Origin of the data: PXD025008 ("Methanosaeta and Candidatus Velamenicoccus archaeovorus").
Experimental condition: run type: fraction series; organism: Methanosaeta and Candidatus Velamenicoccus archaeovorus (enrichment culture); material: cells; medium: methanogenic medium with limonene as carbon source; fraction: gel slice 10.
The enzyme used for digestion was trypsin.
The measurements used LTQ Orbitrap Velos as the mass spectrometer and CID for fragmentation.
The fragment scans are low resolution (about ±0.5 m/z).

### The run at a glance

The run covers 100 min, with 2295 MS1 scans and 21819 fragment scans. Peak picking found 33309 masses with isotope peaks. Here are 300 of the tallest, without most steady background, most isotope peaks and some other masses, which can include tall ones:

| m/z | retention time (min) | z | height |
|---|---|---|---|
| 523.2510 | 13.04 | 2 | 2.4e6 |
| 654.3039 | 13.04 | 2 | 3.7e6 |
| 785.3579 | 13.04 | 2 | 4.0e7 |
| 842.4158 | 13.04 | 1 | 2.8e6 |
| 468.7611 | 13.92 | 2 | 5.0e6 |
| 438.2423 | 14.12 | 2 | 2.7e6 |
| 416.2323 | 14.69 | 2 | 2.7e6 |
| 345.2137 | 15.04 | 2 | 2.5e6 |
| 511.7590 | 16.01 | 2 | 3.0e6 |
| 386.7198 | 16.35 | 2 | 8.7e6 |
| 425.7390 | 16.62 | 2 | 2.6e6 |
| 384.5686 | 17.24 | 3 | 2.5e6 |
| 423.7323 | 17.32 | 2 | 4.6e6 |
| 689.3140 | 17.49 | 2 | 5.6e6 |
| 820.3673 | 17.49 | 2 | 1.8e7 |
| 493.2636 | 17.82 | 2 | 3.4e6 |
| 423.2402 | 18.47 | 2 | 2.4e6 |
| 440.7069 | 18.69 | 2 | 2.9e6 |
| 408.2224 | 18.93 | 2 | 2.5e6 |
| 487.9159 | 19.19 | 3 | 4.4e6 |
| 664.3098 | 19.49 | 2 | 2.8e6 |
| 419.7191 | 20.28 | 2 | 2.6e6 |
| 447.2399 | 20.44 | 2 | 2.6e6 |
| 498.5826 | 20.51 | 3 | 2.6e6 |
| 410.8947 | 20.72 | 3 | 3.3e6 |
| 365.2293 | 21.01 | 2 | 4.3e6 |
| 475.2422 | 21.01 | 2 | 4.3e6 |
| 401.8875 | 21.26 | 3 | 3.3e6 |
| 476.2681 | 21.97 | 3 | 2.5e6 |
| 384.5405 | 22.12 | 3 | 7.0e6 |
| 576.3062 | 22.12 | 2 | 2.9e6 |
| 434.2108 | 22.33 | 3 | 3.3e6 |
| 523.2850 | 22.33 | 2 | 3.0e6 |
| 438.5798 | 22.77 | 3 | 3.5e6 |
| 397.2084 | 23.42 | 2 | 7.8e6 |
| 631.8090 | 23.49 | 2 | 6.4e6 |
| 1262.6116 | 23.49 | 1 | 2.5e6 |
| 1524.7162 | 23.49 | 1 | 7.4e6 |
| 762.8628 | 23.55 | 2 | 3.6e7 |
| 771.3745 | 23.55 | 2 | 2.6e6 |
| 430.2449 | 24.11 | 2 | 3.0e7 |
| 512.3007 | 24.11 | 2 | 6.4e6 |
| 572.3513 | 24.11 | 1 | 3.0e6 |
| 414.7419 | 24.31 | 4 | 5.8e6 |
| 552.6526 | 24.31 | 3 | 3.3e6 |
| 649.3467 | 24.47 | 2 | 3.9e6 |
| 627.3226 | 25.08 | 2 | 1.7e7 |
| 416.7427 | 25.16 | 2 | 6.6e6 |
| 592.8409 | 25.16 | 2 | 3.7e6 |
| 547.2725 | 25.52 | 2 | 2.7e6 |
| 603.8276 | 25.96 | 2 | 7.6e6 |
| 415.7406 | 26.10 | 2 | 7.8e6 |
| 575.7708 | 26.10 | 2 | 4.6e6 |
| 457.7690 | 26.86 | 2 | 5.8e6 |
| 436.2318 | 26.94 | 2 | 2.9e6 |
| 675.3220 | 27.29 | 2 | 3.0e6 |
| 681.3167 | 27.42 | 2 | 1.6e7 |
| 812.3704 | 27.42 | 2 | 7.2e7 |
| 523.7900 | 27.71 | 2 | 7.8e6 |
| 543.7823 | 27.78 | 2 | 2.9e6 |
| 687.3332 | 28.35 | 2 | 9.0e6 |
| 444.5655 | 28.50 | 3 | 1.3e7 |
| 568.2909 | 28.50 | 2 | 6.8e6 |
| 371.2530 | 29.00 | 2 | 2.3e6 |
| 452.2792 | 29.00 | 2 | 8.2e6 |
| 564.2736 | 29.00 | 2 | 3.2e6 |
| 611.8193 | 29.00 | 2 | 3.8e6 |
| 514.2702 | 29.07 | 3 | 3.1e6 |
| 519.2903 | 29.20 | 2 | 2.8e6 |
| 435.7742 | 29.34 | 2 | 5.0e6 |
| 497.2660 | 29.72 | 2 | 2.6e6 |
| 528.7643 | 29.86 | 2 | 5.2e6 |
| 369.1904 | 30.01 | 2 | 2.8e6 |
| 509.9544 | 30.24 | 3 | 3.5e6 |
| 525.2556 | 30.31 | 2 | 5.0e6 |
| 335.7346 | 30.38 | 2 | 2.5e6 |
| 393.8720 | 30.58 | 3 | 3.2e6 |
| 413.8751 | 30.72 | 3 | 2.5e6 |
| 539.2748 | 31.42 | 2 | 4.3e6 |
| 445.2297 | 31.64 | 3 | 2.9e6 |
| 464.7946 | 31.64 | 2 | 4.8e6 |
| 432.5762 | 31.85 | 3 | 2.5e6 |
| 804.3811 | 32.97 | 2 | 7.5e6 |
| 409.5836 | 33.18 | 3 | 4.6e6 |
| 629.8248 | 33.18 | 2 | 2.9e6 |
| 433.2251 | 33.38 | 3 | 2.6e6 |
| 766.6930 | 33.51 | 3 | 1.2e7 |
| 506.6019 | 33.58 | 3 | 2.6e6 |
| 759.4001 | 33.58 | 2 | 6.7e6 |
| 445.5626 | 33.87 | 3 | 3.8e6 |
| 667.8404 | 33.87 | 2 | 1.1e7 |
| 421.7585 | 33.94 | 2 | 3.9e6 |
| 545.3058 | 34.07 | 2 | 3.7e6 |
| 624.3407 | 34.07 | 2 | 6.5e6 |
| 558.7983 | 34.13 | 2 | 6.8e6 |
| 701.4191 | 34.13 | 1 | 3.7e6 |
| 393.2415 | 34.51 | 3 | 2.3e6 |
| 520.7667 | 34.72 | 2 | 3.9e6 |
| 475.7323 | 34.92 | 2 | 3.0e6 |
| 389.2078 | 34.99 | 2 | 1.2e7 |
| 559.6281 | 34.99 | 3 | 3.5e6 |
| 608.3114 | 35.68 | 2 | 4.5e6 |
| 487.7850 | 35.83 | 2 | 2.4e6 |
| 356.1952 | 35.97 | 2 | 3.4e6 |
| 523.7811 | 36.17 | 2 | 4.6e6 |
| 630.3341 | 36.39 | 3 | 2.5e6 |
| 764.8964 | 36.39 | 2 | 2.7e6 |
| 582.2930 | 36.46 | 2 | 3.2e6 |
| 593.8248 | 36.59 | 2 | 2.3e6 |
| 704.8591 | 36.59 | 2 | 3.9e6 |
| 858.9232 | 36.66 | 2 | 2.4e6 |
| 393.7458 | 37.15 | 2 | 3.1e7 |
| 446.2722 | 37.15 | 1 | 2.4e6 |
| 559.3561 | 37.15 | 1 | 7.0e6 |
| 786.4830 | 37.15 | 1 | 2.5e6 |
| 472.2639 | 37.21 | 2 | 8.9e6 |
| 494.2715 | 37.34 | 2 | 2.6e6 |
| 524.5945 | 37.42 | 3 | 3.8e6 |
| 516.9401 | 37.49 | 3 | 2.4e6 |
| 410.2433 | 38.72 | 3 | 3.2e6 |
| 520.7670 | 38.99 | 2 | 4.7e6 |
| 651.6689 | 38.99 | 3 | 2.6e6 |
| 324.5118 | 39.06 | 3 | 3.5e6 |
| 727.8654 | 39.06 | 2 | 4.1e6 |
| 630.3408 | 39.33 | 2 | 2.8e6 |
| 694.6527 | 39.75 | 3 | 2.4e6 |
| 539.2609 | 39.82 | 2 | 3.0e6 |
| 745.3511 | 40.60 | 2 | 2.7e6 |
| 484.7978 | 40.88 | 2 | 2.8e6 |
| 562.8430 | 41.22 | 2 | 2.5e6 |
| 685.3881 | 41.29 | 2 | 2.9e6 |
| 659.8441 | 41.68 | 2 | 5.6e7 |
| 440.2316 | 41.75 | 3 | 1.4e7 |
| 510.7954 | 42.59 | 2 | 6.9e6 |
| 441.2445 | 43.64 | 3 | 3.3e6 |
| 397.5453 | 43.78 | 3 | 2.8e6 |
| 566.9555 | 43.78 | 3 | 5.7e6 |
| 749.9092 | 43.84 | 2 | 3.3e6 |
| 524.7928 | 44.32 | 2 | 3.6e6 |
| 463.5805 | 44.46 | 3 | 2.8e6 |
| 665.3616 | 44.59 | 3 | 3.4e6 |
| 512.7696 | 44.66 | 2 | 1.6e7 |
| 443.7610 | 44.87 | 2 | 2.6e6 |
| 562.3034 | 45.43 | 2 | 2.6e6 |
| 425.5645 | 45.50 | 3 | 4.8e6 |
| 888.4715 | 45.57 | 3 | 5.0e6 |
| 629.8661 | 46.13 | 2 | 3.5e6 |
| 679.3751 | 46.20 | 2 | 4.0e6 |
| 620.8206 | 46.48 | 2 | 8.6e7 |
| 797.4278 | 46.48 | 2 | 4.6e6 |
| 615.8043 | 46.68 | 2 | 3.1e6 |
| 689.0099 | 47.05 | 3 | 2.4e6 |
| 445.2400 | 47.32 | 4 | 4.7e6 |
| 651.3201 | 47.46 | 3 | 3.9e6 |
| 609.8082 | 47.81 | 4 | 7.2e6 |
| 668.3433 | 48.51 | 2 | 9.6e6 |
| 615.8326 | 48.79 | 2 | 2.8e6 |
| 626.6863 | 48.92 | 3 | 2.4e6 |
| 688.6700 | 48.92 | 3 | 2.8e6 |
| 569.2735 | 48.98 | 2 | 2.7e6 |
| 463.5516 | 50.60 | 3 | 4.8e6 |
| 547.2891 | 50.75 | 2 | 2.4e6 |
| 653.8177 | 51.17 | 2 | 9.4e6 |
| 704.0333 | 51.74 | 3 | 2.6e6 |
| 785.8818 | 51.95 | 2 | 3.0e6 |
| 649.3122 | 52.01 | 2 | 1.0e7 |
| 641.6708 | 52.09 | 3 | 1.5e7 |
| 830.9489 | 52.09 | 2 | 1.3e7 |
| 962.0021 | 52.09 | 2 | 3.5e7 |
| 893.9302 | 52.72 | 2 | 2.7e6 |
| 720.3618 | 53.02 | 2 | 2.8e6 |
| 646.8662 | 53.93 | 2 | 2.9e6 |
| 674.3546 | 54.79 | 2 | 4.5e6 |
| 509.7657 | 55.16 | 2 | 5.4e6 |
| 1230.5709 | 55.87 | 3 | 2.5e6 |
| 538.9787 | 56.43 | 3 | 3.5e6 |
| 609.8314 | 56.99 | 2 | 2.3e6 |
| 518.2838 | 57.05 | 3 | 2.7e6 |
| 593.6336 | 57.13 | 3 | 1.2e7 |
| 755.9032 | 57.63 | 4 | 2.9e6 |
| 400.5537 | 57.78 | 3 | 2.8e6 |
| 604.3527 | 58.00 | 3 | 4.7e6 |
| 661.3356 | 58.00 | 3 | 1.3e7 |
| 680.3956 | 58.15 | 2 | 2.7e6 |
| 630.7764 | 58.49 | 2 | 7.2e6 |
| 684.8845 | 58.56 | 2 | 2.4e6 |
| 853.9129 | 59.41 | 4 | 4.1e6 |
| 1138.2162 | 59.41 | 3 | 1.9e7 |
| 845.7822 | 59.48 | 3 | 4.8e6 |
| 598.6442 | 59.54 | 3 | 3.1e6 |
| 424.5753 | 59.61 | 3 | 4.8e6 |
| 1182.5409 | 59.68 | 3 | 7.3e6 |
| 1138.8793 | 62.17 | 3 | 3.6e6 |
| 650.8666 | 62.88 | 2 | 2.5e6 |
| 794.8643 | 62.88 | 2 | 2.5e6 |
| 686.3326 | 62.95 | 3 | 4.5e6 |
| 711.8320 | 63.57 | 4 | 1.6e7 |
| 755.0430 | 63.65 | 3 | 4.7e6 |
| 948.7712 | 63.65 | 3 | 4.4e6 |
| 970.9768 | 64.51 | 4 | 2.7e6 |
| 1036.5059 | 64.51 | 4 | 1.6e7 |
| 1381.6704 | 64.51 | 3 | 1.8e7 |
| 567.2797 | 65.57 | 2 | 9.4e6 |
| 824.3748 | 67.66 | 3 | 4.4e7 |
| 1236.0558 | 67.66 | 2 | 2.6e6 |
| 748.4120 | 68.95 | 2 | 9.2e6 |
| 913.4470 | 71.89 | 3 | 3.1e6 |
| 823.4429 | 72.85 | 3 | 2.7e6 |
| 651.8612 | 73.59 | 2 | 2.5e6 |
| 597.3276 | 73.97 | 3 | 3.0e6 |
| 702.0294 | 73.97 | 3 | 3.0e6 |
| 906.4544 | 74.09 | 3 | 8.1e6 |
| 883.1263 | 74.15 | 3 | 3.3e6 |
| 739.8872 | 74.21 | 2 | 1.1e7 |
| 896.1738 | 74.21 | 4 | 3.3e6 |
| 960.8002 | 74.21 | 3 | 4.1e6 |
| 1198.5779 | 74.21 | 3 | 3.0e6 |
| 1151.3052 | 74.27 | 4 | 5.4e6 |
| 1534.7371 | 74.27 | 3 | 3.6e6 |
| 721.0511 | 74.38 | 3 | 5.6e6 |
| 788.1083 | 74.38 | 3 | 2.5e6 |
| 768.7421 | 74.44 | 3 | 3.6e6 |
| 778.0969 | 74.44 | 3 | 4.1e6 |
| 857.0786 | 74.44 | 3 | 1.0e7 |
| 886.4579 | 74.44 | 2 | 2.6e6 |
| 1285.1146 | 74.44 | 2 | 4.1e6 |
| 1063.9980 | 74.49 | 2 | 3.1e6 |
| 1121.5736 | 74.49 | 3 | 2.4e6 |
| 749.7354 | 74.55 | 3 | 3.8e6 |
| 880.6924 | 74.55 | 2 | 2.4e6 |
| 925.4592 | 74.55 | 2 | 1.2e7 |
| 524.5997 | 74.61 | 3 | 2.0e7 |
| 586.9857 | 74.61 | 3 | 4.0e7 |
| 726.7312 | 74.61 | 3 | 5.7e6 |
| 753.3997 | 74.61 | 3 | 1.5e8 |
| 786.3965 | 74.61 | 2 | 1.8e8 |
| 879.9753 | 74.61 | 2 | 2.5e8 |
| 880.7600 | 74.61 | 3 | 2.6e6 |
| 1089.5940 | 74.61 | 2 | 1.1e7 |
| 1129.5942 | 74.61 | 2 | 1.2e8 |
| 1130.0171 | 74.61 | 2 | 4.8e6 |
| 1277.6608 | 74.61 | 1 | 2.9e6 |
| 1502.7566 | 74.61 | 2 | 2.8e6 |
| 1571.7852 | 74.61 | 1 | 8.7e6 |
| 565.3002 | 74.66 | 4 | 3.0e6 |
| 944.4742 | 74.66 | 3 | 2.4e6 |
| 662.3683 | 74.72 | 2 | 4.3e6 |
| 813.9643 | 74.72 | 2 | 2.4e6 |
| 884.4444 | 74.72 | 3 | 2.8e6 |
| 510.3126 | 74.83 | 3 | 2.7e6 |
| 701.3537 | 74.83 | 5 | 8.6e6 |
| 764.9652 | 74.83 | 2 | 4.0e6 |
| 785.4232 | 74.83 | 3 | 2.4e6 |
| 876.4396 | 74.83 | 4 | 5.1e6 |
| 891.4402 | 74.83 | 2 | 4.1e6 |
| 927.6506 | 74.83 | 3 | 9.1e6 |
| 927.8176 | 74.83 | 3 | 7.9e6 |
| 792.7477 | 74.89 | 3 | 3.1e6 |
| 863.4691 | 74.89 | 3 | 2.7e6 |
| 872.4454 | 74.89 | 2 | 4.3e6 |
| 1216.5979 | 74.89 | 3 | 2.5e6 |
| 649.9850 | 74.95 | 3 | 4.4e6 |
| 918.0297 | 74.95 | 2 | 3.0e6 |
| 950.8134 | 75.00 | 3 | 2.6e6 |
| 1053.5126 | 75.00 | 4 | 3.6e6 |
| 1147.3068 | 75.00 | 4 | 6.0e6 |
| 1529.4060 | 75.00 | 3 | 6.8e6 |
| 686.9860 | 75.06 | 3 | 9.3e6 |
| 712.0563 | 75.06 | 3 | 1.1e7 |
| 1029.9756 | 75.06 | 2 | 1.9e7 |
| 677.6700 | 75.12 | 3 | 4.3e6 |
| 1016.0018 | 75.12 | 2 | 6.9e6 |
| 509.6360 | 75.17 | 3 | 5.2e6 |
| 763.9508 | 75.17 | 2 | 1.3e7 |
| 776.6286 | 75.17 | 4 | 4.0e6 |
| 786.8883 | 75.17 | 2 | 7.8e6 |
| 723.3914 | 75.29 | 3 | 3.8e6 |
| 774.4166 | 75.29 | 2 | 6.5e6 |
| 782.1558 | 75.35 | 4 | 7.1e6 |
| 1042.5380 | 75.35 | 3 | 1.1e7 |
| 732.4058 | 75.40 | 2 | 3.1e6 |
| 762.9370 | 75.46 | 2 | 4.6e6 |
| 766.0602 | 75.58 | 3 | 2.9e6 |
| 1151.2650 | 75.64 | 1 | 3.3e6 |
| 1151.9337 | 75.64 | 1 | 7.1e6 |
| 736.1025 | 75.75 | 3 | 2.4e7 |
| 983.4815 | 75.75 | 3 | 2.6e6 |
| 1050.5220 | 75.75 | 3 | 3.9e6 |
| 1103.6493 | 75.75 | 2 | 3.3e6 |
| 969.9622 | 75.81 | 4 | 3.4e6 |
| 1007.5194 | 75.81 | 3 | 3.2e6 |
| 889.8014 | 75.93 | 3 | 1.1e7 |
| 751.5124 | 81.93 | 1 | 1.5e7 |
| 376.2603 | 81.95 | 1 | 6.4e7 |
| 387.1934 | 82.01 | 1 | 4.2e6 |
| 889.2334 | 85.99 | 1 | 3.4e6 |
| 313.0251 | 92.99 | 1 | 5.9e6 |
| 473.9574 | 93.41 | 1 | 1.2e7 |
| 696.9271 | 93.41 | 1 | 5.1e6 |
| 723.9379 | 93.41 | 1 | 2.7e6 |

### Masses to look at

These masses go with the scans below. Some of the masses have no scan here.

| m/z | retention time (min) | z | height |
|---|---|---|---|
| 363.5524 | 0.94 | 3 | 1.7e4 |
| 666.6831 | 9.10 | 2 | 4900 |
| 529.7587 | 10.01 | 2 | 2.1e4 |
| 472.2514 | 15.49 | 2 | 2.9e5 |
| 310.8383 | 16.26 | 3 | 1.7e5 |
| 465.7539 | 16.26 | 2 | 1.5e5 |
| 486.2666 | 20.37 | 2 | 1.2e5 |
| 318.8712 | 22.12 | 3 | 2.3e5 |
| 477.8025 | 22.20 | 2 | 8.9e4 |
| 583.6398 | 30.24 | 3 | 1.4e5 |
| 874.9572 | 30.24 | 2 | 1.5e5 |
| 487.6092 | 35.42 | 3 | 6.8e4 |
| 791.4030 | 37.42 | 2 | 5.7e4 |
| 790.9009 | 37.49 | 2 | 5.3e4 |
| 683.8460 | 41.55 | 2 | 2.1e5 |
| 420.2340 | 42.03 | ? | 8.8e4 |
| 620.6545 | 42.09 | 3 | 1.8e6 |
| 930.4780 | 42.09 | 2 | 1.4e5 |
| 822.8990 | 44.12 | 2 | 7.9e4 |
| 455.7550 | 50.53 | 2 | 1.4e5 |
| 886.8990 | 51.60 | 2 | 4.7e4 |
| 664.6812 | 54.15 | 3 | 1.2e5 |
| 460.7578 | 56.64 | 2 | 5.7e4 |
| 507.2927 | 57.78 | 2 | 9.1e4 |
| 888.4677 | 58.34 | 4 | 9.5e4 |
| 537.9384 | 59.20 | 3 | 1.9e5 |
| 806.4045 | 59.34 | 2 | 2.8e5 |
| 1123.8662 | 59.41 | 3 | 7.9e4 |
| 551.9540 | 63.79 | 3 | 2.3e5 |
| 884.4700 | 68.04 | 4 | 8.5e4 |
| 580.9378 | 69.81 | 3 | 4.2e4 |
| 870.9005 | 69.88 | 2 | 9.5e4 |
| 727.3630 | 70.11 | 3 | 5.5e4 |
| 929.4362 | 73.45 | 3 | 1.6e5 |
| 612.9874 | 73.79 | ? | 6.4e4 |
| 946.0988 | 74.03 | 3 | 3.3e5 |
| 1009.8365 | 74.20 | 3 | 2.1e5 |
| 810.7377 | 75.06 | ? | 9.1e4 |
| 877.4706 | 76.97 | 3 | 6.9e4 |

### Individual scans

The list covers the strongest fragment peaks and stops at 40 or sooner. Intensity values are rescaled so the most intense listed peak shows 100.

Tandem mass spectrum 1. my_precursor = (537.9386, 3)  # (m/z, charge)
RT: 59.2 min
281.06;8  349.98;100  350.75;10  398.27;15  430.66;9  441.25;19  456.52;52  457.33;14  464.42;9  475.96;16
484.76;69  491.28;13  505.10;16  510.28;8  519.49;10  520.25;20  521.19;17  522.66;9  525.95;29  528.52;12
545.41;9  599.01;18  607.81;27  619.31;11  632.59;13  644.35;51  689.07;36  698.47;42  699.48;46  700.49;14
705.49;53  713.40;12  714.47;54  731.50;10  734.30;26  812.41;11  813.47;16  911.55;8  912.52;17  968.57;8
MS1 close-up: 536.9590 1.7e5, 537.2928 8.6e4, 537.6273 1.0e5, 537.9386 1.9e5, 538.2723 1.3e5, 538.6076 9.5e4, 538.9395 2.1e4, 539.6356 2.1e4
Sequence: AINVFVSFDQTDQK (prob. 99%)
Interpreted peaks:
281.06,b3-18
398.27,b4
441.25,y7^2
484.76,y8^2
491.28,y4
545.41,b5
607.81,y10^2
619.31,y5
644.35,b6
705.49,y12-18^2
713.40,b7-18
714.47,y12^2
731.50,b7
734.30,y6
968.57,y8

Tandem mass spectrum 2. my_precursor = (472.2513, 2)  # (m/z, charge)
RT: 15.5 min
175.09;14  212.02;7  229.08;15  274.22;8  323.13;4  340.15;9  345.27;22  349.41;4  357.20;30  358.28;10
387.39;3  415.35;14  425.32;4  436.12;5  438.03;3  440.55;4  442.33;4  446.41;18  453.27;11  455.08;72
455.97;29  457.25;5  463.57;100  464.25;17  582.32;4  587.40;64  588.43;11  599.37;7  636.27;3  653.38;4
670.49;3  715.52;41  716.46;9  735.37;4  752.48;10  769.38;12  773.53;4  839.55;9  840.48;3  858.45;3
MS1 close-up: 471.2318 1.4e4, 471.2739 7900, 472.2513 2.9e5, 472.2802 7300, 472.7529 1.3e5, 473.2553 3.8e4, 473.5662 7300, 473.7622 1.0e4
Sequence: NNQIEAVR (prob. 99%)
Interpreted peaks:
175.09,y1
212.02,b2-17
229.08,b2
274.22,y2
340.15,b3-17
345.27,y3
357.20,b3
415.35,y7^2
442.33,a4
453.27,b4-17
457.25,y4-17
463.57,p-18^2
582.32,b5-17
587.40,y5
588.43,y5 M+1
599.37,b5
653.38,b6-17
670.49,b6
715.52,y6
716.46,y6 M+1
752.48,b7-17
769.38,b7

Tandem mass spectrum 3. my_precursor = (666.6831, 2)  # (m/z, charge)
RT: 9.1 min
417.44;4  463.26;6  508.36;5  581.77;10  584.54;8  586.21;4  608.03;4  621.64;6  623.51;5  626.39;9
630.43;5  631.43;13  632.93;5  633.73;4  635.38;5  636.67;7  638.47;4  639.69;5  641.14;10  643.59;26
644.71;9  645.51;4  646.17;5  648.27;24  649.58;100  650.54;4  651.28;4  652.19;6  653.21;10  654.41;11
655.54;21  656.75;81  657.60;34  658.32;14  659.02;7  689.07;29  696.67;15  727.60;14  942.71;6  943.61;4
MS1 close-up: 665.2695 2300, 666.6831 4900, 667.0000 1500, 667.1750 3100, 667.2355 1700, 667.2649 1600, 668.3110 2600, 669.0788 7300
Sequence: unidentified

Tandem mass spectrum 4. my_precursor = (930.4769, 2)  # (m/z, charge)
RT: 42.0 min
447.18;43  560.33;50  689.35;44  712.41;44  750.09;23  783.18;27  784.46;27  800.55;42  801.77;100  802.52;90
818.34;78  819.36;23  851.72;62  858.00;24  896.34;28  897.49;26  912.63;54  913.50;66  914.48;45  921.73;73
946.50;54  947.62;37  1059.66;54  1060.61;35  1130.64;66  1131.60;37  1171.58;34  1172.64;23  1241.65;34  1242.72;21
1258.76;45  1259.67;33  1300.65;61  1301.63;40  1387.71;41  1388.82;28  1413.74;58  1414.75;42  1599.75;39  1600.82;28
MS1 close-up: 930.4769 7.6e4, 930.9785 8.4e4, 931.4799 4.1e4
Sequence: ASVSQEQALKEELWNK (prob. 99%)
Interpreted peaks:
447.18,y3
560.33,y4
689.35,y5
712.41,b7-18
784.46,b8-17
800.55,b14^2
818.34,y6
819.36,y6 M+1
851.72,y14^2
896.34,b9-18
921.73,p-18^2
946.50,y7
947.62,y7 M+1
1059.66,y8
1060.61,y8 M+1
1130.64,y9
1131.60,y9 M+1
1171.58,b11
1172.64,b11 M+1
1258.76,y10
1259.67,y10 M+1
1300.65,b12
1301.63,b12 M+1
1387.71,y11
1388.82,y11 M+1
1413.74,b13
1414.75,b13 M+1
1599.75,b14
1600.82,b14 M+1

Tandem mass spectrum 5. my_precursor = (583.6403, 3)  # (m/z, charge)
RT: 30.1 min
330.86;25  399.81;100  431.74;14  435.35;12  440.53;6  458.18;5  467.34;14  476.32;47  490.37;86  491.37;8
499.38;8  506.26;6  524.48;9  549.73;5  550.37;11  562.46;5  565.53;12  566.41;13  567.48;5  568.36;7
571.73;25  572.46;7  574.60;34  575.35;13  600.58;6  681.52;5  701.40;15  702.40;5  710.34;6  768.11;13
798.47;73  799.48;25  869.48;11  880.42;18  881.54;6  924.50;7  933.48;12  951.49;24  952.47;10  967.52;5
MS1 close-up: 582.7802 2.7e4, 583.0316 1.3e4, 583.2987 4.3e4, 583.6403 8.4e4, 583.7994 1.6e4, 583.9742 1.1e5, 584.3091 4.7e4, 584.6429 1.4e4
Sequence: ITATYTTQAPPVTEQK (prob. 99%)
Interpreted peaks:
399.81,y7^2
431.74,b8-18^2
435.35,y8^2
467.34,b9-18^2
476.32,b9^2
490.37,y9-18^2
499.38,y9^2
549.73,y10^2
600.58,y11^2
701.40,y6
702.40,y6 M+1
768.11,y14^2
798.47,y7
799.48,y7 M+1
869.48,y8
880.42,b8
881.54,b8 M+1
933.48,b9-18
951.49,b9
952.47,b9 M+1

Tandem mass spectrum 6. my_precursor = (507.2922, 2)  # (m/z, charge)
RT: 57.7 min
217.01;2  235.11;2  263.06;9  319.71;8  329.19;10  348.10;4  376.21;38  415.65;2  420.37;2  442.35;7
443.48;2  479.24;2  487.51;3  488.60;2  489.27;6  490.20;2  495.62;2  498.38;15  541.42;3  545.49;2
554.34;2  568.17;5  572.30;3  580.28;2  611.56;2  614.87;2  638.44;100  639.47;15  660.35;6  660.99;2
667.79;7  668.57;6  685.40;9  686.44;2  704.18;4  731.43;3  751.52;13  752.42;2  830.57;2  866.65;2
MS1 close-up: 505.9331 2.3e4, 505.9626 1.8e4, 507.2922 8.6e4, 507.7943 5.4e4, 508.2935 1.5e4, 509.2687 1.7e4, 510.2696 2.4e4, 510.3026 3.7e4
Sequence: FDIPVIGPR (prob. 99%)
Interpreted peaks:
235.11,a2
263.06,b2
319.71,y6^2
329.19,y3
376.21,b3
442.35,y4
443.48,y4 M+1
498.38,p-18^2
541.42,y5
554.34,b5-18
572.30,b5
638.44,y6
639.47,y6 M+1
685.40,b6
686.44,b6 M+1
751.52,y7
752.42,y7 M+1

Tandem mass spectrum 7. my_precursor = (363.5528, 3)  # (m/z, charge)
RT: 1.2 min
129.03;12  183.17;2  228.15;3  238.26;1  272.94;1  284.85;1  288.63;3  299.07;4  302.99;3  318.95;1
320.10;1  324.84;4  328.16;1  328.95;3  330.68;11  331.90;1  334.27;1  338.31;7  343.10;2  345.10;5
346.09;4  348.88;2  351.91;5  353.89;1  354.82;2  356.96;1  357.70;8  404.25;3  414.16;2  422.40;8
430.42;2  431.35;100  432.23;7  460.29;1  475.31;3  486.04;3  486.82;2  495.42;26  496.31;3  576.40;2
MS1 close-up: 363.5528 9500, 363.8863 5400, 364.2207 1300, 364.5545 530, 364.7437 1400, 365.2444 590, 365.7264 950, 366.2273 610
Sequence: VKGEVTATKR (prob. 99%)
Interpreted peaks:
228.15,b2
288.63,y5^2
330.68,y9^3
338.31,y6^2
343.10,b7^2
404.25,y3
431.35,y8^2
475.31,y4
495.42,y9^2
576.40,y5

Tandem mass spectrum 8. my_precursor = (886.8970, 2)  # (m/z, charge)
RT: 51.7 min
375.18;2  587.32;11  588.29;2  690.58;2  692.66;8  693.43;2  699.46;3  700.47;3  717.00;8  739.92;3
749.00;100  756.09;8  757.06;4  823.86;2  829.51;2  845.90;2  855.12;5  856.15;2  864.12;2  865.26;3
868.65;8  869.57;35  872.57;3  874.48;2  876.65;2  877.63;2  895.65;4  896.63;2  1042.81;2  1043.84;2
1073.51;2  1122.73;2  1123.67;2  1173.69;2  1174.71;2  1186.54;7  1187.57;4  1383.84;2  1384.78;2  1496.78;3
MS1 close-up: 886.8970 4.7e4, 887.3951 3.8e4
Sequence: LYPEFM[Oxidation]M[Oxidation]ELPDAER (prob. 90%)
Interpreted peaks:
375.18,y3
587.32,y5
588.29,y5 M+1
739.92,y12-18^2
749.00,y12^2
829.51,y7
1073.51,b8
1123.67,y9
1186.54,b9
1187.57,b9 M+1
1496.78,y12

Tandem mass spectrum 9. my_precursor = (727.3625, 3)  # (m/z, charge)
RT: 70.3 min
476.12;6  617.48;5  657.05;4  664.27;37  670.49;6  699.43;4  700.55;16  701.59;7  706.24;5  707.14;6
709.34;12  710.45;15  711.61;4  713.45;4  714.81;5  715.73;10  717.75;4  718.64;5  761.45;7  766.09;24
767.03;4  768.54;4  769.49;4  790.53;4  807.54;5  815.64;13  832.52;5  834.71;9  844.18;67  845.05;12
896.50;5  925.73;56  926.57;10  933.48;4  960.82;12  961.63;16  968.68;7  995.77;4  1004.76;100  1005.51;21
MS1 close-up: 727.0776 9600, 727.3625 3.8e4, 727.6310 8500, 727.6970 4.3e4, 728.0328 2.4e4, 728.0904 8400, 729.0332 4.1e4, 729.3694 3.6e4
Sequence: TASAYGVMSIPTLM[Oxidation]FFKDGK (prob. 75%) or TASAYGVM[Oxidation]SIPTLMFFKDGK (prob. 15%)
The doubt is over which residue is modified.
Interpreted peaks under the best match:
476.12,b5-18
657.05,y11^2
700.55,y12^2
766.09,y13^2
815.64,y14^2
844.18,y15^2
925.73,y16^2
960.82,y17^2
1004.76,y18^2

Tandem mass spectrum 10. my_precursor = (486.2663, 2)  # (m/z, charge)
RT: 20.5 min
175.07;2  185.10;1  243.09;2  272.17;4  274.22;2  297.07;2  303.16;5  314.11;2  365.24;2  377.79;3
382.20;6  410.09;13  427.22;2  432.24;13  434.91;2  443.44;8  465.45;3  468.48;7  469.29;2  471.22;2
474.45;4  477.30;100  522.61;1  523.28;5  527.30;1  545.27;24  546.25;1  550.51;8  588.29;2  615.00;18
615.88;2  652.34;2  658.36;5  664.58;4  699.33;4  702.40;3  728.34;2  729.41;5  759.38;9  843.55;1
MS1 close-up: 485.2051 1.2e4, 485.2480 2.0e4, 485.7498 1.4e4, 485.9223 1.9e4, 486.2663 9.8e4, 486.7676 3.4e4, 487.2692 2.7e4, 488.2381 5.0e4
Sequence: QNAILEQR (prob. 99%)
Interpreted peaks:
175.07,y1
243.09,b2
297.07,b3-17
303.16,y2
410.09,b4-17
427.22,b4
432.24,y3
477.30,p-18^2
523.28,b5-17
545.27,y4
546.25,y4 M+1
652.34,b6-17
658.36,y5
729.41,y6

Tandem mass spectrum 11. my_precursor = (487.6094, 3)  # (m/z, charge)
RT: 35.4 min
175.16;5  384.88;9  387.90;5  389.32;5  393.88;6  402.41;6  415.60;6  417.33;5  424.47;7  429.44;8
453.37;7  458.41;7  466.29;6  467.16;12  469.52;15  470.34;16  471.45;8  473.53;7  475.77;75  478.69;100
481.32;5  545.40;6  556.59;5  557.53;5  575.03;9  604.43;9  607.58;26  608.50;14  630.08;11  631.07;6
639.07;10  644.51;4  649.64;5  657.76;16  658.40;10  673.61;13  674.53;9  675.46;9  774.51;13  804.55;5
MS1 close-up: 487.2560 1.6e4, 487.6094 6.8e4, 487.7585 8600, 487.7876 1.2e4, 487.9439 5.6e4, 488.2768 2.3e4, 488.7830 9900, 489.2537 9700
Sequence: KIAAATTEAMNLVK (prob. 90%)
Interpreted peaks:
384.88,b8-18^2
429.44,b9^2
453.37,y8^2
473.53,y4
556.59,b6
575.03,y11^2
604.43,y5
804.55,y7

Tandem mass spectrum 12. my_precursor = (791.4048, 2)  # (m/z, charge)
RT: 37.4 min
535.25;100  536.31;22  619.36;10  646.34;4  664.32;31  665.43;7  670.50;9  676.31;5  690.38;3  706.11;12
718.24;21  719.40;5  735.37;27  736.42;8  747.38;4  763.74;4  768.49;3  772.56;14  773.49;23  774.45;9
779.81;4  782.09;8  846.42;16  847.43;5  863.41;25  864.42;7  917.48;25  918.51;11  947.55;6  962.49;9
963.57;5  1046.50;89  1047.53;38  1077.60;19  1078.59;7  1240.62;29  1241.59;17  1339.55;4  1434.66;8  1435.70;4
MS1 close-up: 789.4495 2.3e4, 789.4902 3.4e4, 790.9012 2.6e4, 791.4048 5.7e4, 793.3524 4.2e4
Sequence: AVAVYDVQAEPQYK isolated at M+1 (prob. 99%)
Interpreted peaks:
535.25,y4
536.31,y4 M+1
619.36,b6
646.34,y5-18
664.32,y5
665.43,y5 M+1
670.50,y11^2
690.38,a7
706.11,y12^2
718.24,b7 or y6-17
735.37,y6
736.42,y6 M+1
782.09,p-18^2
846.42,b8
847.43,b8 M+1
863.41,y7
864.42,y7 M+1
917.48,b9
918.51,b9 M+1
962.49,y8
963.57,y8 M+1
1046.50,b10
1047.53,b10 M+1
1077.60,y9
1078.59,y9 M+1
1240.62,y10
1241.59,y10 M+1
1339.55,y11
1434.66,b13
1435.70,b13 M+1

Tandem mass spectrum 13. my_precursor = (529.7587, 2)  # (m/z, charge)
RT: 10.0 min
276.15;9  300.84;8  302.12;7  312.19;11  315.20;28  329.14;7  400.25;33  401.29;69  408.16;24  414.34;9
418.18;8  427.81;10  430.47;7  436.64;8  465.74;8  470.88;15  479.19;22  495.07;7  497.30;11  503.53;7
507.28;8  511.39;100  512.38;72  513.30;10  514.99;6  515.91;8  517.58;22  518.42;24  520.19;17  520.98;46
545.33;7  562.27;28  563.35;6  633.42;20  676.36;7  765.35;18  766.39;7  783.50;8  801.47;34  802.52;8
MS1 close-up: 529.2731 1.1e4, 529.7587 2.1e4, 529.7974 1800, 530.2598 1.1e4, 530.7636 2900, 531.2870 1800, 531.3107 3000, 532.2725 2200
Sequence: EGAPAAGSAAKE (prob. 99%)
Interpreted peaks:
276.15,y2
329.14,y3-18
400.25,y4-18
401.29,y9^2
408.16,b5-18
418.18,y4
479.19,b6-18
497.30,b6
520.98,p-18^2
545.33,y6-17
562.27,y6
563.35,y6 M+1
633.42,y7
765.35,b10-18
801.47,y9
802.52,y9 M+1

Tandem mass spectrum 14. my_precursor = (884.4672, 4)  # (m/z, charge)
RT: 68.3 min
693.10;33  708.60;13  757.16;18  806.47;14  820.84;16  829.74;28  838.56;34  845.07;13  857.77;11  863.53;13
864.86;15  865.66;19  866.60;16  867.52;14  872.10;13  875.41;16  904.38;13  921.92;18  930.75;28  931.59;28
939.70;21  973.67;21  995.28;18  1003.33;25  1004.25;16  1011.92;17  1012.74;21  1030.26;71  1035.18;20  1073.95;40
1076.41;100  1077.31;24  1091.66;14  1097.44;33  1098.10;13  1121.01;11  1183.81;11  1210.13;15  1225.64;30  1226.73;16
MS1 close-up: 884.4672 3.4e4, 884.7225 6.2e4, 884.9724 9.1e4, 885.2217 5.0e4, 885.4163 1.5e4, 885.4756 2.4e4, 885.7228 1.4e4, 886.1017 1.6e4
Sequence: RIVATGSGSPVAYGVLEAMYKPGISVEDGTVLAAR (prob. 90%)
Interpreted peaks:
693.10,y14^2
708.60,b15^2
757.16,y15^2
838.56,y16^2
904.38,y17^2
930.75,b19^2 or y18-18^2
931.59,y9
939.70,y18^2
1073.95,b32^3
1076.41,b21^2
1097.44,b33^3

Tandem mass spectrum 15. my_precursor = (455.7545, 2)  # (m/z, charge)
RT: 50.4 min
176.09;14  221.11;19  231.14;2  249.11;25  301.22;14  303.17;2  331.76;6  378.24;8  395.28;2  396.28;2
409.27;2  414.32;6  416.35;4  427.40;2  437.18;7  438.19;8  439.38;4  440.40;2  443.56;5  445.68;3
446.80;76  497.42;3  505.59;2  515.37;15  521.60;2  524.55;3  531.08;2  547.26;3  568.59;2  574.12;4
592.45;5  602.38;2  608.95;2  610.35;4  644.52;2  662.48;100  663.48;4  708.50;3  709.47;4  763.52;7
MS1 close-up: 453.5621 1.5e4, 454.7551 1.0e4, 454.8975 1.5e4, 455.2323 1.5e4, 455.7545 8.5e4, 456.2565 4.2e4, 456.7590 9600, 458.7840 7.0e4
Sequence: FTFTLPGK (prob. 99%)
Interpreted peaks:
221.11,a2
231.14,b2-18
249.11,b2
301.22,y3
331.76,y6^2
378.24,b3-18
396.28,b3
414.32,y4
446.80,p-18^2
515.37,y5
592.45,b5-18
610.35,b5
662.48,y6
663.48,y6 M+1
763.52,y7

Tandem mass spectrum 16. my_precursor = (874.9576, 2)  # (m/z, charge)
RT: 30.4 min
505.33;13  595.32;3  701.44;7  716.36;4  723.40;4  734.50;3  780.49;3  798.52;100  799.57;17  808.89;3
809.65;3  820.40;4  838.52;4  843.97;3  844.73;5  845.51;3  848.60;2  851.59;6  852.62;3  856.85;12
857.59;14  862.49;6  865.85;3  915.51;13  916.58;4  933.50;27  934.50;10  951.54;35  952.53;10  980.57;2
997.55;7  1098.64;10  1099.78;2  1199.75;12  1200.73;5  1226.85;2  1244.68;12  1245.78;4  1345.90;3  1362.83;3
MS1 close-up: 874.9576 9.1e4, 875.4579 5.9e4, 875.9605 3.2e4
The same neutral mass as scan 5, in a different charge state and at about the same time. Shared peaks include that scan's b9, y6 and y7.
Sequence: ITATYTTQAPPVTEQK (prob. 99%)
Interpreted peaks:
505.33,y4
701.44,y6
734.50,b7-18
780.49,y7-18
798.52,y7
799.57,y7 M+1
851.59,y8-18
852.62,y8-18 M+1
862.49,b8-18
933.50,b9-18
951.54,b9
952.53,b9 M+1
980.57,y9-17
997.55,y9
1098.64,y10
1099.78,y10 M+1
1199.75,y11
1200.73,y11 M+1
1226.85,b12-18
1244.68,b12
1245.78,b12 M+1
1345.90,b13
1362.83,y12

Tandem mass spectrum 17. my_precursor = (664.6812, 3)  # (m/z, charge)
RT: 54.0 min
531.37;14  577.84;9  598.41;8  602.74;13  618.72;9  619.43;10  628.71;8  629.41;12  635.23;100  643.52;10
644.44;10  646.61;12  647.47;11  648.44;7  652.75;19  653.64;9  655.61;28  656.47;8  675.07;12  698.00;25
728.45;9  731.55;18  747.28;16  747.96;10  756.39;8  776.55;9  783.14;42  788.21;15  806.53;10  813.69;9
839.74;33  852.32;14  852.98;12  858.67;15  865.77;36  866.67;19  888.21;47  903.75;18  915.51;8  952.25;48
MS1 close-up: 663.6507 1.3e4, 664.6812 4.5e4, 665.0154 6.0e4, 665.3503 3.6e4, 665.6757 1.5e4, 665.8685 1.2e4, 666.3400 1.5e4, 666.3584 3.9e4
Sequence: DAQLAVASGKYDEILEAKA (prob. 99%)
Interpreted peaks:
531.37,y5
598.41,b6
635.23,b18^3
675.07,b13^2
698.00,y13^2
731.55,b14^2
756.39,b8
783.14,y15^2
788.21,b15^2
839.74,y16^2
888.21,b17^2
903.75,y17^2
952.25,b18^2

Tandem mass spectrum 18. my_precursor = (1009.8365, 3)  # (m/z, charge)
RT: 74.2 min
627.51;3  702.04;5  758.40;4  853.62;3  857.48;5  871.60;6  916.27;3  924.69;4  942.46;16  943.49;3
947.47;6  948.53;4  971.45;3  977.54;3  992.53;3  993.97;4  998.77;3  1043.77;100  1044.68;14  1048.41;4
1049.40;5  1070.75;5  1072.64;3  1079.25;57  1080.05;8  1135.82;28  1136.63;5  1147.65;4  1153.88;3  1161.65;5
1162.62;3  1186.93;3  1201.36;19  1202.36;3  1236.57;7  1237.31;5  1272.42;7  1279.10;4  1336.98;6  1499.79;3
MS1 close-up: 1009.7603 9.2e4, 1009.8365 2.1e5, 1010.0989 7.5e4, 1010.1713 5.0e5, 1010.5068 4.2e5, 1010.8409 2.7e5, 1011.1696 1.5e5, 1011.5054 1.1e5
Sequence: ELLEAAMLAPSAGNEQPWQFVAIDDRR (prob. 90%)
Interpreted peaks:
627.51,b6
702.04,y11^2
758.40,b7
871.60,b8
942.46,b9
943.49,b9 M+1
1043.77,y18^2
1079.25,y19^2
1135.82,y20^2
1201.36,y21^2
1272.42,y23^2

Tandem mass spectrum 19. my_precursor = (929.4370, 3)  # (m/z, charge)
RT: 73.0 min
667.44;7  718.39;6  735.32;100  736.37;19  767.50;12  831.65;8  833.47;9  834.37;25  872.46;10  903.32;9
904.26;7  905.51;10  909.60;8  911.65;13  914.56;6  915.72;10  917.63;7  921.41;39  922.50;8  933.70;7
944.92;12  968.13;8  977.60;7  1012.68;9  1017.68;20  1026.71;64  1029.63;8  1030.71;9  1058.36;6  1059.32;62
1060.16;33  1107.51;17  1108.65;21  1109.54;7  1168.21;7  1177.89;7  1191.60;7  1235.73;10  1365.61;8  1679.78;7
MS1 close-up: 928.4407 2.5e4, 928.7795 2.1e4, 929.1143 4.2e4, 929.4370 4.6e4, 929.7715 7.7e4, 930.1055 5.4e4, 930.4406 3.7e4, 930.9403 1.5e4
Sequence: LGVYNQGTGSSGPFSVQWWPGENYR (prob. 90%)
Interpreted peaks:
735.32,y6
736.37,y6 M+1
767.50,b16-18^2
831.65,b17-18^2
833.47,b8 or y13^2
872.46,b9-18
903.32,y7-18
905.51,y15^2
921.41,y7
922.50,y7 M+1
933.70,b18^2
1017.68,b19-18^2
1026.71,b19^2
1107.51,y8
1168.21,b22^2
1235.73,y9
1365.61,b14
1679.78,b17

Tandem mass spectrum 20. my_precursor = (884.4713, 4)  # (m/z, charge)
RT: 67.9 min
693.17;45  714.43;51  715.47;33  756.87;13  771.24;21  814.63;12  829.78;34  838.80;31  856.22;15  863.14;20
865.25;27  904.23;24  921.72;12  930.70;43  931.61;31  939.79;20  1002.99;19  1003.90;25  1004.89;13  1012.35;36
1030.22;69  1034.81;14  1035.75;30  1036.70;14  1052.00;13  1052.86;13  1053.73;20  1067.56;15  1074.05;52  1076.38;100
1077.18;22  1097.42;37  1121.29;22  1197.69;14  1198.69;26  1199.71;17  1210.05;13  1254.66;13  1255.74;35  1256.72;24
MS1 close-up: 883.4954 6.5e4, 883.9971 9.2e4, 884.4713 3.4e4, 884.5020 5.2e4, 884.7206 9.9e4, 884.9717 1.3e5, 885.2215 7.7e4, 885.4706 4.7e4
The same precursor as scan 14 and at about the same time. The peaks in common include that scan's b21^2, b32^3, b33^3, y14^2, y16^2, y17^2 and y18^2.
Sequence: RIVATGSGSPVAYGVLEAMYKPGISVEDGTVLAAR (prob. 90%)
Interpreted peaks:
693.17,y14^2
829.78,b17^2
838.80,y16^2
856.22,b18-18^2
865.25,b18^2
904.23,y17^2
921.72,b19-18^2
930.70,b19^2
939.79,y18^2
1012.35,b20^2
1074.05,b32^3
1076.38,b21^2
1097.42,b33^3
1121.29,b34^3 or y34-18^3
1210.05,b24^2
1255.74,y24^2

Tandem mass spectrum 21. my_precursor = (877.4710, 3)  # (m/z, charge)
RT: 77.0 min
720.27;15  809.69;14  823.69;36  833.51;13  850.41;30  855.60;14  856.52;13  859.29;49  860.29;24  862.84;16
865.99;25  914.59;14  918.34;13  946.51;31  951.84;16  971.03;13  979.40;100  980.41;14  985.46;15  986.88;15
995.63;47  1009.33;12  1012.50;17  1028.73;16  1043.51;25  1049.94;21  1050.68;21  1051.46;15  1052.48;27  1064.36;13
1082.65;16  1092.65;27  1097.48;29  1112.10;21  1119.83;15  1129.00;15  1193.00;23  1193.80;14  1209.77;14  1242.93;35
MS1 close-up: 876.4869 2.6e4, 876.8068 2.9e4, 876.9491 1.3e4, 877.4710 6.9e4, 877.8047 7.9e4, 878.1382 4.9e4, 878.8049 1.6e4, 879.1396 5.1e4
Sequence: GEIDLLSSVAAQAALVIENTELM[Oxidation]VK (prob. 90%)
Interpreted peaks:
823.69,y15^2
850.41,y7
859.29,y16^2
914.59,b9
979.40,y8
980.41,y8 M+1
985.46,b10
995.63,y19^2
1092.65,y9
1119.83,b22^2
1242.93,b24^2

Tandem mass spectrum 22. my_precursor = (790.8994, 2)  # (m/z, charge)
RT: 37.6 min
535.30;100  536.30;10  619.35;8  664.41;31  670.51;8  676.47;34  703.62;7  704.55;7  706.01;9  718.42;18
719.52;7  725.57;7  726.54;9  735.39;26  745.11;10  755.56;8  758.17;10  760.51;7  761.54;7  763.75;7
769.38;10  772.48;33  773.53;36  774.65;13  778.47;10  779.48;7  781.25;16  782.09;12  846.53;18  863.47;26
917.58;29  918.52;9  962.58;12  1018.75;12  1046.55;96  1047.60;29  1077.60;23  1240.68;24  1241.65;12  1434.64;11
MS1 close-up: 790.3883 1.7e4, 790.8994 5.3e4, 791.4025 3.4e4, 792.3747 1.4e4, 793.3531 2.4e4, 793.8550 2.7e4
Sequence: AVAVYDVQAEPQYK (prob. 99%)
Interpreted peaks:
535.30,y4
536.30,y4 M+1
619.35,b6
664.41,y5
670.51,y11^2
706.01,y12^2
718.42,b7
719.52,b7 M+1
735.39,y6
755.56,y13^2
846.53,b8
863.47,y7
917.58,b9
918.52,b9 M+1
962.58,y8
1046.55,b10
1047.60,b10 M+1
1077.60,y9
1240.68,y10
1241.65,y10 M+1
1434.64,b13

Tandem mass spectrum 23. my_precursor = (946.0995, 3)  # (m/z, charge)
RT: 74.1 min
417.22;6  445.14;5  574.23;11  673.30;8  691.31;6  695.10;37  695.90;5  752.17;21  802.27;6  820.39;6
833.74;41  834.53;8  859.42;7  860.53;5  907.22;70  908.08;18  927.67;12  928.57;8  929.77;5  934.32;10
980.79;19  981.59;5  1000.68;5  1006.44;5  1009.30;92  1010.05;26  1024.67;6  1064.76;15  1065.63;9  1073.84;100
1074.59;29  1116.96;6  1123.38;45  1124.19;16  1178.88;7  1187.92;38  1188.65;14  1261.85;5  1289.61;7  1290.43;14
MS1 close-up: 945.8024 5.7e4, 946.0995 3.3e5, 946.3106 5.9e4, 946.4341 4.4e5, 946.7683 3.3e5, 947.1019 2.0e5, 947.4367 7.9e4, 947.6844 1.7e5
Sequence: EEGFEVEGFFYNPNIHPYSEYLR (prob. 99%)
Interpreted peaks:
445.14,b4-18
574.23,b5-18
691.31,b6
695.10,y11^2
752.17,y12^2
802.27,b7-18
820.39,b7
833.74,y13^2
859.42,b8-18
860.53,b8-18 M+1
907.22,y14^2
927.67,y7
928.57,y7 M+1
980.79,y15^2
1006.44,b9-18
1009.30,y16^2
1024.67,b9
1064.76,y8 or y17-18^2
1073.84,y17^2
1123.38,y18^2
1187.92,y19^2
1289.61,y21^2

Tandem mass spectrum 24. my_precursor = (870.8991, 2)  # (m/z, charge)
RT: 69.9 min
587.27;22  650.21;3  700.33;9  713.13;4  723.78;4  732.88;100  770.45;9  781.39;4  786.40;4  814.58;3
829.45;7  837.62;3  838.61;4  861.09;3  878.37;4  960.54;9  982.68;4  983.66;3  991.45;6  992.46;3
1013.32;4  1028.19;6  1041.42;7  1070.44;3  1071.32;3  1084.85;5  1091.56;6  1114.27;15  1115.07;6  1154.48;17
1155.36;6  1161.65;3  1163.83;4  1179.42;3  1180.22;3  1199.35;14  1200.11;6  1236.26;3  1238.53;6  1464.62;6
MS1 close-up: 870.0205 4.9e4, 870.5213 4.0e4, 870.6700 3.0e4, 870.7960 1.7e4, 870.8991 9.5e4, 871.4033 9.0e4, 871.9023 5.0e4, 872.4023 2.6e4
Relative to scan 8, this peptide measures about 32.00 Da lighter. The peaks in common include that scan's y5 and y7. Moved by the same mass, divided by the ion's charge: scan 8's b8 to 1041.42, b9 to 1154.48, y9 to 1091.56, y12 to 1464.62, y12^2 to 732.88.
Sequence: LYPEFMMELPDAER (prob. 99%)
Interpreted peaks:
587.27,y5
650.21,b5
700.33,y6
732.88,y12^2
781.39,b6
829.45,y7
960.54,y8
1041.42,b8
1091.56,y9
1154.48,b9
1155.36,b9 M+1
1238.53,y10
1464.62,y12

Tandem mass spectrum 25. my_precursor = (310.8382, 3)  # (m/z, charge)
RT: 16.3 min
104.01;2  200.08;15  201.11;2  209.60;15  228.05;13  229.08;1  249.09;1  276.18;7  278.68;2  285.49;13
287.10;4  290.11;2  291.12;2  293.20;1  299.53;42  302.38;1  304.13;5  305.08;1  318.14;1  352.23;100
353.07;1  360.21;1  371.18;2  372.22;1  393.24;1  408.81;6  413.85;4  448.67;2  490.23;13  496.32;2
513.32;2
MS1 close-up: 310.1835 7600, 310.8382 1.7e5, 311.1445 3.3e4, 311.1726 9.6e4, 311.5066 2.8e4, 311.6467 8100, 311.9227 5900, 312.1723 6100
Sequence: NIGLDDKR (prob. 95%)
Interpreted peaks:
200.08,a2 or b4^2
209.60,y3^2
228.05,b2
285.49,b3 or y2-18
352.23,y6^2
408.81,y7^2
513.32,b5

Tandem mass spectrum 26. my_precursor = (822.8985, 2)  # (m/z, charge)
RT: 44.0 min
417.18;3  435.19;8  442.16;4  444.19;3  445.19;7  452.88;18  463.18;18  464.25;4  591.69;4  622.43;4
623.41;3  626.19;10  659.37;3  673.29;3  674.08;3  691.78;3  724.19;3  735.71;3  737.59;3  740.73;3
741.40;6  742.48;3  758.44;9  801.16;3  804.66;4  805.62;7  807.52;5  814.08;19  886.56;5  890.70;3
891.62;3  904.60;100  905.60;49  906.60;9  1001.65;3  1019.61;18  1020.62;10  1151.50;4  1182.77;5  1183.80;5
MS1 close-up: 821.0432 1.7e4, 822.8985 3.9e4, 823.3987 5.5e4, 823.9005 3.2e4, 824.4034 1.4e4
Sequence: [Gln->pyro-Glu]-QSTYYDPGKQFTVK (prob. 99%)
Interpreted peaks:
435.19,a4
445.19,b4-18
452.88,y8^2
463.18,b4
464.25,b4 M+1
622.43,y5
626.19,b5
741.40,b6
742.48,b6 M+1
758.44,y13-18^2
807.52,y7
814.08,p-18^2
886.56,y8-18
904.60,y8
905.60,y8 M+1
1001.65,y9-18
1019.61,y9
1020.62,y9 M+1
1151.50,b10
1182.77,y10

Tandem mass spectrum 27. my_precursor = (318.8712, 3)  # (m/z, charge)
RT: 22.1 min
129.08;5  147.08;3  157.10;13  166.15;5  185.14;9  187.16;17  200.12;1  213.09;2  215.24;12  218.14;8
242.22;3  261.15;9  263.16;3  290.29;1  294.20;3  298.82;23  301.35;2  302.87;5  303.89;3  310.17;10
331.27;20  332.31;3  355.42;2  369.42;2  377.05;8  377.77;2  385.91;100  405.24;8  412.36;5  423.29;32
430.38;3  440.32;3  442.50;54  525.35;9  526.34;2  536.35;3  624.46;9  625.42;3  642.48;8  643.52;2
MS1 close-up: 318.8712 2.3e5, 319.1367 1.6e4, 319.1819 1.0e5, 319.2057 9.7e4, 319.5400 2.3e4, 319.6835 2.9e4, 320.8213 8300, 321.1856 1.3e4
Sequence: ALKPDVLAK (prob. 99%)
Interpreted peaks:
147.08,y1
157.10,b3^2 or a2
166.15,y3^2
185.14,b2
218.14,y2
263.16,b5^2
331.27,y3
369.42,b7^2
385.91,y7^2
405.24,b8^2
430.38,y4
442.50,y8^2
525.35,b5
526.34,b5 M+1
624.46,b6
642.48,y6
643.52,y6 M+1

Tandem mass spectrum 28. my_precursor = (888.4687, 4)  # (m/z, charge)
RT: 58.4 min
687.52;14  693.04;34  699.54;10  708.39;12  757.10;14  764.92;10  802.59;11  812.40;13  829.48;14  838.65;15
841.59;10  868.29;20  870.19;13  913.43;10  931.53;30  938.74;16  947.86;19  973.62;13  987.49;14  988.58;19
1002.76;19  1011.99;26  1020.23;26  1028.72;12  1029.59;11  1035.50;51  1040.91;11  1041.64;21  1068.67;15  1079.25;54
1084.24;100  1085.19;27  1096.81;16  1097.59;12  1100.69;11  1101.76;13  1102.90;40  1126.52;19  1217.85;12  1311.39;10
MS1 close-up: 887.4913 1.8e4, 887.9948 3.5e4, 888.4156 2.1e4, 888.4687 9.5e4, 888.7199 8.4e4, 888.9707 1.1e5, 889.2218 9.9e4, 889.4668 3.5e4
Against scan 20, this peptide measures about 15.99 Da heavier. Shared peaks include scan 20's y14^2 and y16^2. Shifted by that mass, divided by the ion's charge: scan 20's b20^2 to 1020.23, b21^2 to 1084.24, b24^2 to 1217.85, b32^3 to 1079.25, b33^3 to 1102.90.
Sequence: RIVATGSGSPVAYGVLEAM[Oxidation]YKPGISVEDGTVLAAR (prob. 99%)
Interpreted peaks:
687.52,y7
693.04,y14^2
708.39,b15^2
757.10,y15^2
764.92,b16^2 or y22^3
802.59,y8
812.40,b9-17 or b24^3
829.48,b9 or b17^2
838.65,y16^2
931.53,y9
938.74,b19^2 or y18-18^2
947.86,y18^2
1011.99,y19^2
1020.23,b20^2
1068.67,y20^2 or a12
1079.25,b32^3
1084.24,b21^2
1096.81,b12
1100.69,y11-17
1102.90,b33^3
1217.85,b24^2

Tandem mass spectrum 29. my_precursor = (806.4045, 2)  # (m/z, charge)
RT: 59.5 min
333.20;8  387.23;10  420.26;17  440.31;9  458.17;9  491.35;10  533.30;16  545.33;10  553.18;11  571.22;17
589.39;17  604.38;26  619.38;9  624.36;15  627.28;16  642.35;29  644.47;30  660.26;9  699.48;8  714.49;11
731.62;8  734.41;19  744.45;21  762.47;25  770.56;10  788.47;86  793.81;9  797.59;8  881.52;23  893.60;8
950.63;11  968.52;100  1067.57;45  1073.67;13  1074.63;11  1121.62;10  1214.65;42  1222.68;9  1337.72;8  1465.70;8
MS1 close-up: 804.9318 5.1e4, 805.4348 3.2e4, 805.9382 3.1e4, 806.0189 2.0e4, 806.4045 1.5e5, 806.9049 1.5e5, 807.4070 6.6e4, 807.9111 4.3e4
Same neutral mass as scan 1, in a different charge state and at about the same time. The peaks in common include that scan's b5, b6, b7, y4, y5, y6 and y8.
Sequence: AINVFVSFDQTDQK (prob. 99%)
Interpreted peaks:
491.35,y4
545.33,b5
619.38,y5
627.28,b6-17
644.47,b6
714.49,b7-17 or y12^2
731.62,b7
734.41,y6
797.59,p-18^2
881.52,y7
968.52,y8
1067.57,y9
1121.62,b10
1214.65,y10
1222.68,b11
1337.72,b12
1465.70,b13

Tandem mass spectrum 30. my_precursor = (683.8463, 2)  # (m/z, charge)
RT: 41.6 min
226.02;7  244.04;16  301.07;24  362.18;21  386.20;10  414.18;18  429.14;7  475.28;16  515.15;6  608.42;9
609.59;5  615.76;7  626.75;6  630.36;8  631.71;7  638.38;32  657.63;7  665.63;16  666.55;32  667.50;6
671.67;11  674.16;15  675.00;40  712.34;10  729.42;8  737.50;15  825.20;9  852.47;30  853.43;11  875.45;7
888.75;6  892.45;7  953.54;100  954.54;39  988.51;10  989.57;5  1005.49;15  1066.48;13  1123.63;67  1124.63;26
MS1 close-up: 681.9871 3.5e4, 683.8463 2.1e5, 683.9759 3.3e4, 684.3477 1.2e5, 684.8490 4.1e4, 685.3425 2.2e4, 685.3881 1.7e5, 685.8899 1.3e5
Sequence: NEGLTDVYLSQK (prob. 99%)
Interpreted peaks:
226.02,b2-18
244.04,b2
301.07,b3
362.18,y3
386.20,a4
414.18,b4
475.28,y4
515.15,b5
626.75,y11^2
630.36,b6
638.38,y5
675.00,p-18^2
712.34,b7-17
729.42,b7
737.50,y6
852.47,y7
853.43,y7 M+1
875.45,b8-17
892.45,b8
953.54,y8
954.54,y8 M+1
988.51,b9-17
989.57,b9-17 M+1
1005.49,b9
1066.48,y9
1123.63,y10
1124.63,y10 M+1

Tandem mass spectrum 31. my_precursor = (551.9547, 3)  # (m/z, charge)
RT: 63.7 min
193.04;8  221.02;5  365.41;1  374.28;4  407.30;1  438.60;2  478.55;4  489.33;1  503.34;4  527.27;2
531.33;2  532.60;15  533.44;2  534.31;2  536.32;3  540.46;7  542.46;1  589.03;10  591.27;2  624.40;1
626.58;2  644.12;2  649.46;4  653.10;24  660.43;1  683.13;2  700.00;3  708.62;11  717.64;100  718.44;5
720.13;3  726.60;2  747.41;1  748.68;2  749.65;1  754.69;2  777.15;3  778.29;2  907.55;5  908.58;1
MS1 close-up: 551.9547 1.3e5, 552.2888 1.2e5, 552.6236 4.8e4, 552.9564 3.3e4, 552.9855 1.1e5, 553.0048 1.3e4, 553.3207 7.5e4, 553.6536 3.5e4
Sequence: GYEQLREELEFLK (prob. 99%)
Interpreted peaks:
193.04,a2
221.02,b2
374.28,b6^2
503.34,b8^2
532.60,y8^2
536.32,y4
589.03,y9^2
649.46,y5
653.10,y10^2
708.62,y11-18^2
717.64,y11^2
747.41,b6
907.55,y7
908.58,y7 M+1

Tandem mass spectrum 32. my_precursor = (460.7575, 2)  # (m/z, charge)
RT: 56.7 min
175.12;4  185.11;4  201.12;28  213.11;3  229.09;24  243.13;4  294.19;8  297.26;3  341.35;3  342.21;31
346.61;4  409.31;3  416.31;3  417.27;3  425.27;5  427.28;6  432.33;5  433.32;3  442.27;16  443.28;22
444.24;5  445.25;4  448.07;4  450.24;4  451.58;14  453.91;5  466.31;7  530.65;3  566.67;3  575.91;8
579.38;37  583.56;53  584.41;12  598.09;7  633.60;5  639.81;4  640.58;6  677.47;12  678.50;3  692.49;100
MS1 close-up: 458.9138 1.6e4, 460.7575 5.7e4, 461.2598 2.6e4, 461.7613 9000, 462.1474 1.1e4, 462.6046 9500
Sequence: DILLGDFK (prob. 98%)
Interpreted peaks:
201.12,a2
229.09,b2
294.19,y2
342.21,b3
409.31,y3
427.28,a4
451.58,p-18^2
466.31,y4
579.38,y5
692.49,y6

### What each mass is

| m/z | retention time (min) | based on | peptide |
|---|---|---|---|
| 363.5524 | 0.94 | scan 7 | VKGEVTATKR |
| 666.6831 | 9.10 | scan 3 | unlabelled |
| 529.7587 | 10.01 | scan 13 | EGAPAAGSAAKE |
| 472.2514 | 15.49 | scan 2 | NNQIEAVR |
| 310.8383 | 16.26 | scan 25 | NIGLDDKR |
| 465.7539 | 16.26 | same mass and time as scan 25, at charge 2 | NIGLDDKR |
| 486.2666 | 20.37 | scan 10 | QNAILEQR |
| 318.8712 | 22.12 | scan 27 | ALKPDVLAK |
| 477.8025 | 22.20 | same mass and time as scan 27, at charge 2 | ALKPDVLAK |
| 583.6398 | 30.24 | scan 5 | ITATYTTQAPPVTEQK |
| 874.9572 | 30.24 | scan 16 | ITATYTTQAPPVTEQK |
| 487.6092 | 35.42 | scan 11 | KIAAATTEAMNLVK |
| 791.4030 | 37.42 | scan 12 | AVAVYDVQAEPQYK isolated at M+1 |
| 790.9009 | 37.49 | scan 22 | AVAVYDVQAEPQYK |
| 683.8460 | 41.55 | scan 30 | NEGLTDVYLSQK |
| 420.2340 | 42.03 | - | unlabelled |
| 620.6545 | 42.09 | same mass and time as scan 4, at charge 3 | ASVSQEQALKEELWNK |
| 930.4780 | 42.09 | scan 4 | ASVSQEQALKEELWNK |
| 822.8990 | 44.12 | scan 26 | [Gln->pyro-Glu]-QSTYYDPGKQFTVK |
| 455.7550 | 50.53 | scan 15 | FTFTLPGK |
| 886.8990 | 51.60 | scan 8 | LYPEFM[Oxidation]M[Oxidation]ELPDAER |
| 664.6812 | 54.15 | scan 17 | DAQLAVASGKYDEILEAKA |
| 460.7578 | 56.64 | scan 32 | DILLGDFK |
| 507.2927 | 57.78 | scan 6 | FDIPVIGPR |
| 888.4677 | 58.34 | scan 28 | RIVATGSGSPVAYGVLEAM[Oxidation]YKPGISVEDGTVLAAR |
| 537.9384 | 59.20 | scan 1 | AINVFVSFDQTDQK |
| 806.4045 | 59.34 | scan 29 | AINVFVSFDQTDQK |
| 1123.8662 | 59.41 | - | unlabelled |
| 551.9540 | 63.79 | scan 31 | GYEQLREELEFLK |
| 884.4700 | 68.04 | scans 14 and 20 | RIVATGSGSPVAYGVLEAMYKPGISVEDGTVLAAR |
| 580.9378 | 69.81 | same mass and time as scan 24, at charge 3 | LYPEFMMELPDAER |
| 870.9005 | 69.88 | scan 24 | LYPEFMMELPDAER |
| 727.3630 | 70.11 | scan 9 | TASAYGVMSIPTLM[Oxidation]FFKDGK (site uncertain) |
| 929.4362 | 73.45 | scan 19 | LGVYNQGTGSSGPFSVQWWPGENYR |
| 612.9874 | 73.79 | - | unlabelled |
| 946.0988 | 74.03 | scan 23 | EEGFEVEGFFYNPNIHPYSEYLR |
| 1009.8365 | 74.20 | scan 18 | ELLEAAMLAPSAGNEQPWQFVAIDDRR |
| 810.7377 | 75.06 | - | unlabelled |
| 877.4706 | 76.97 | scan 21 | GEIDLLSSVAAQAALVIENTELM[Oxidation]VK |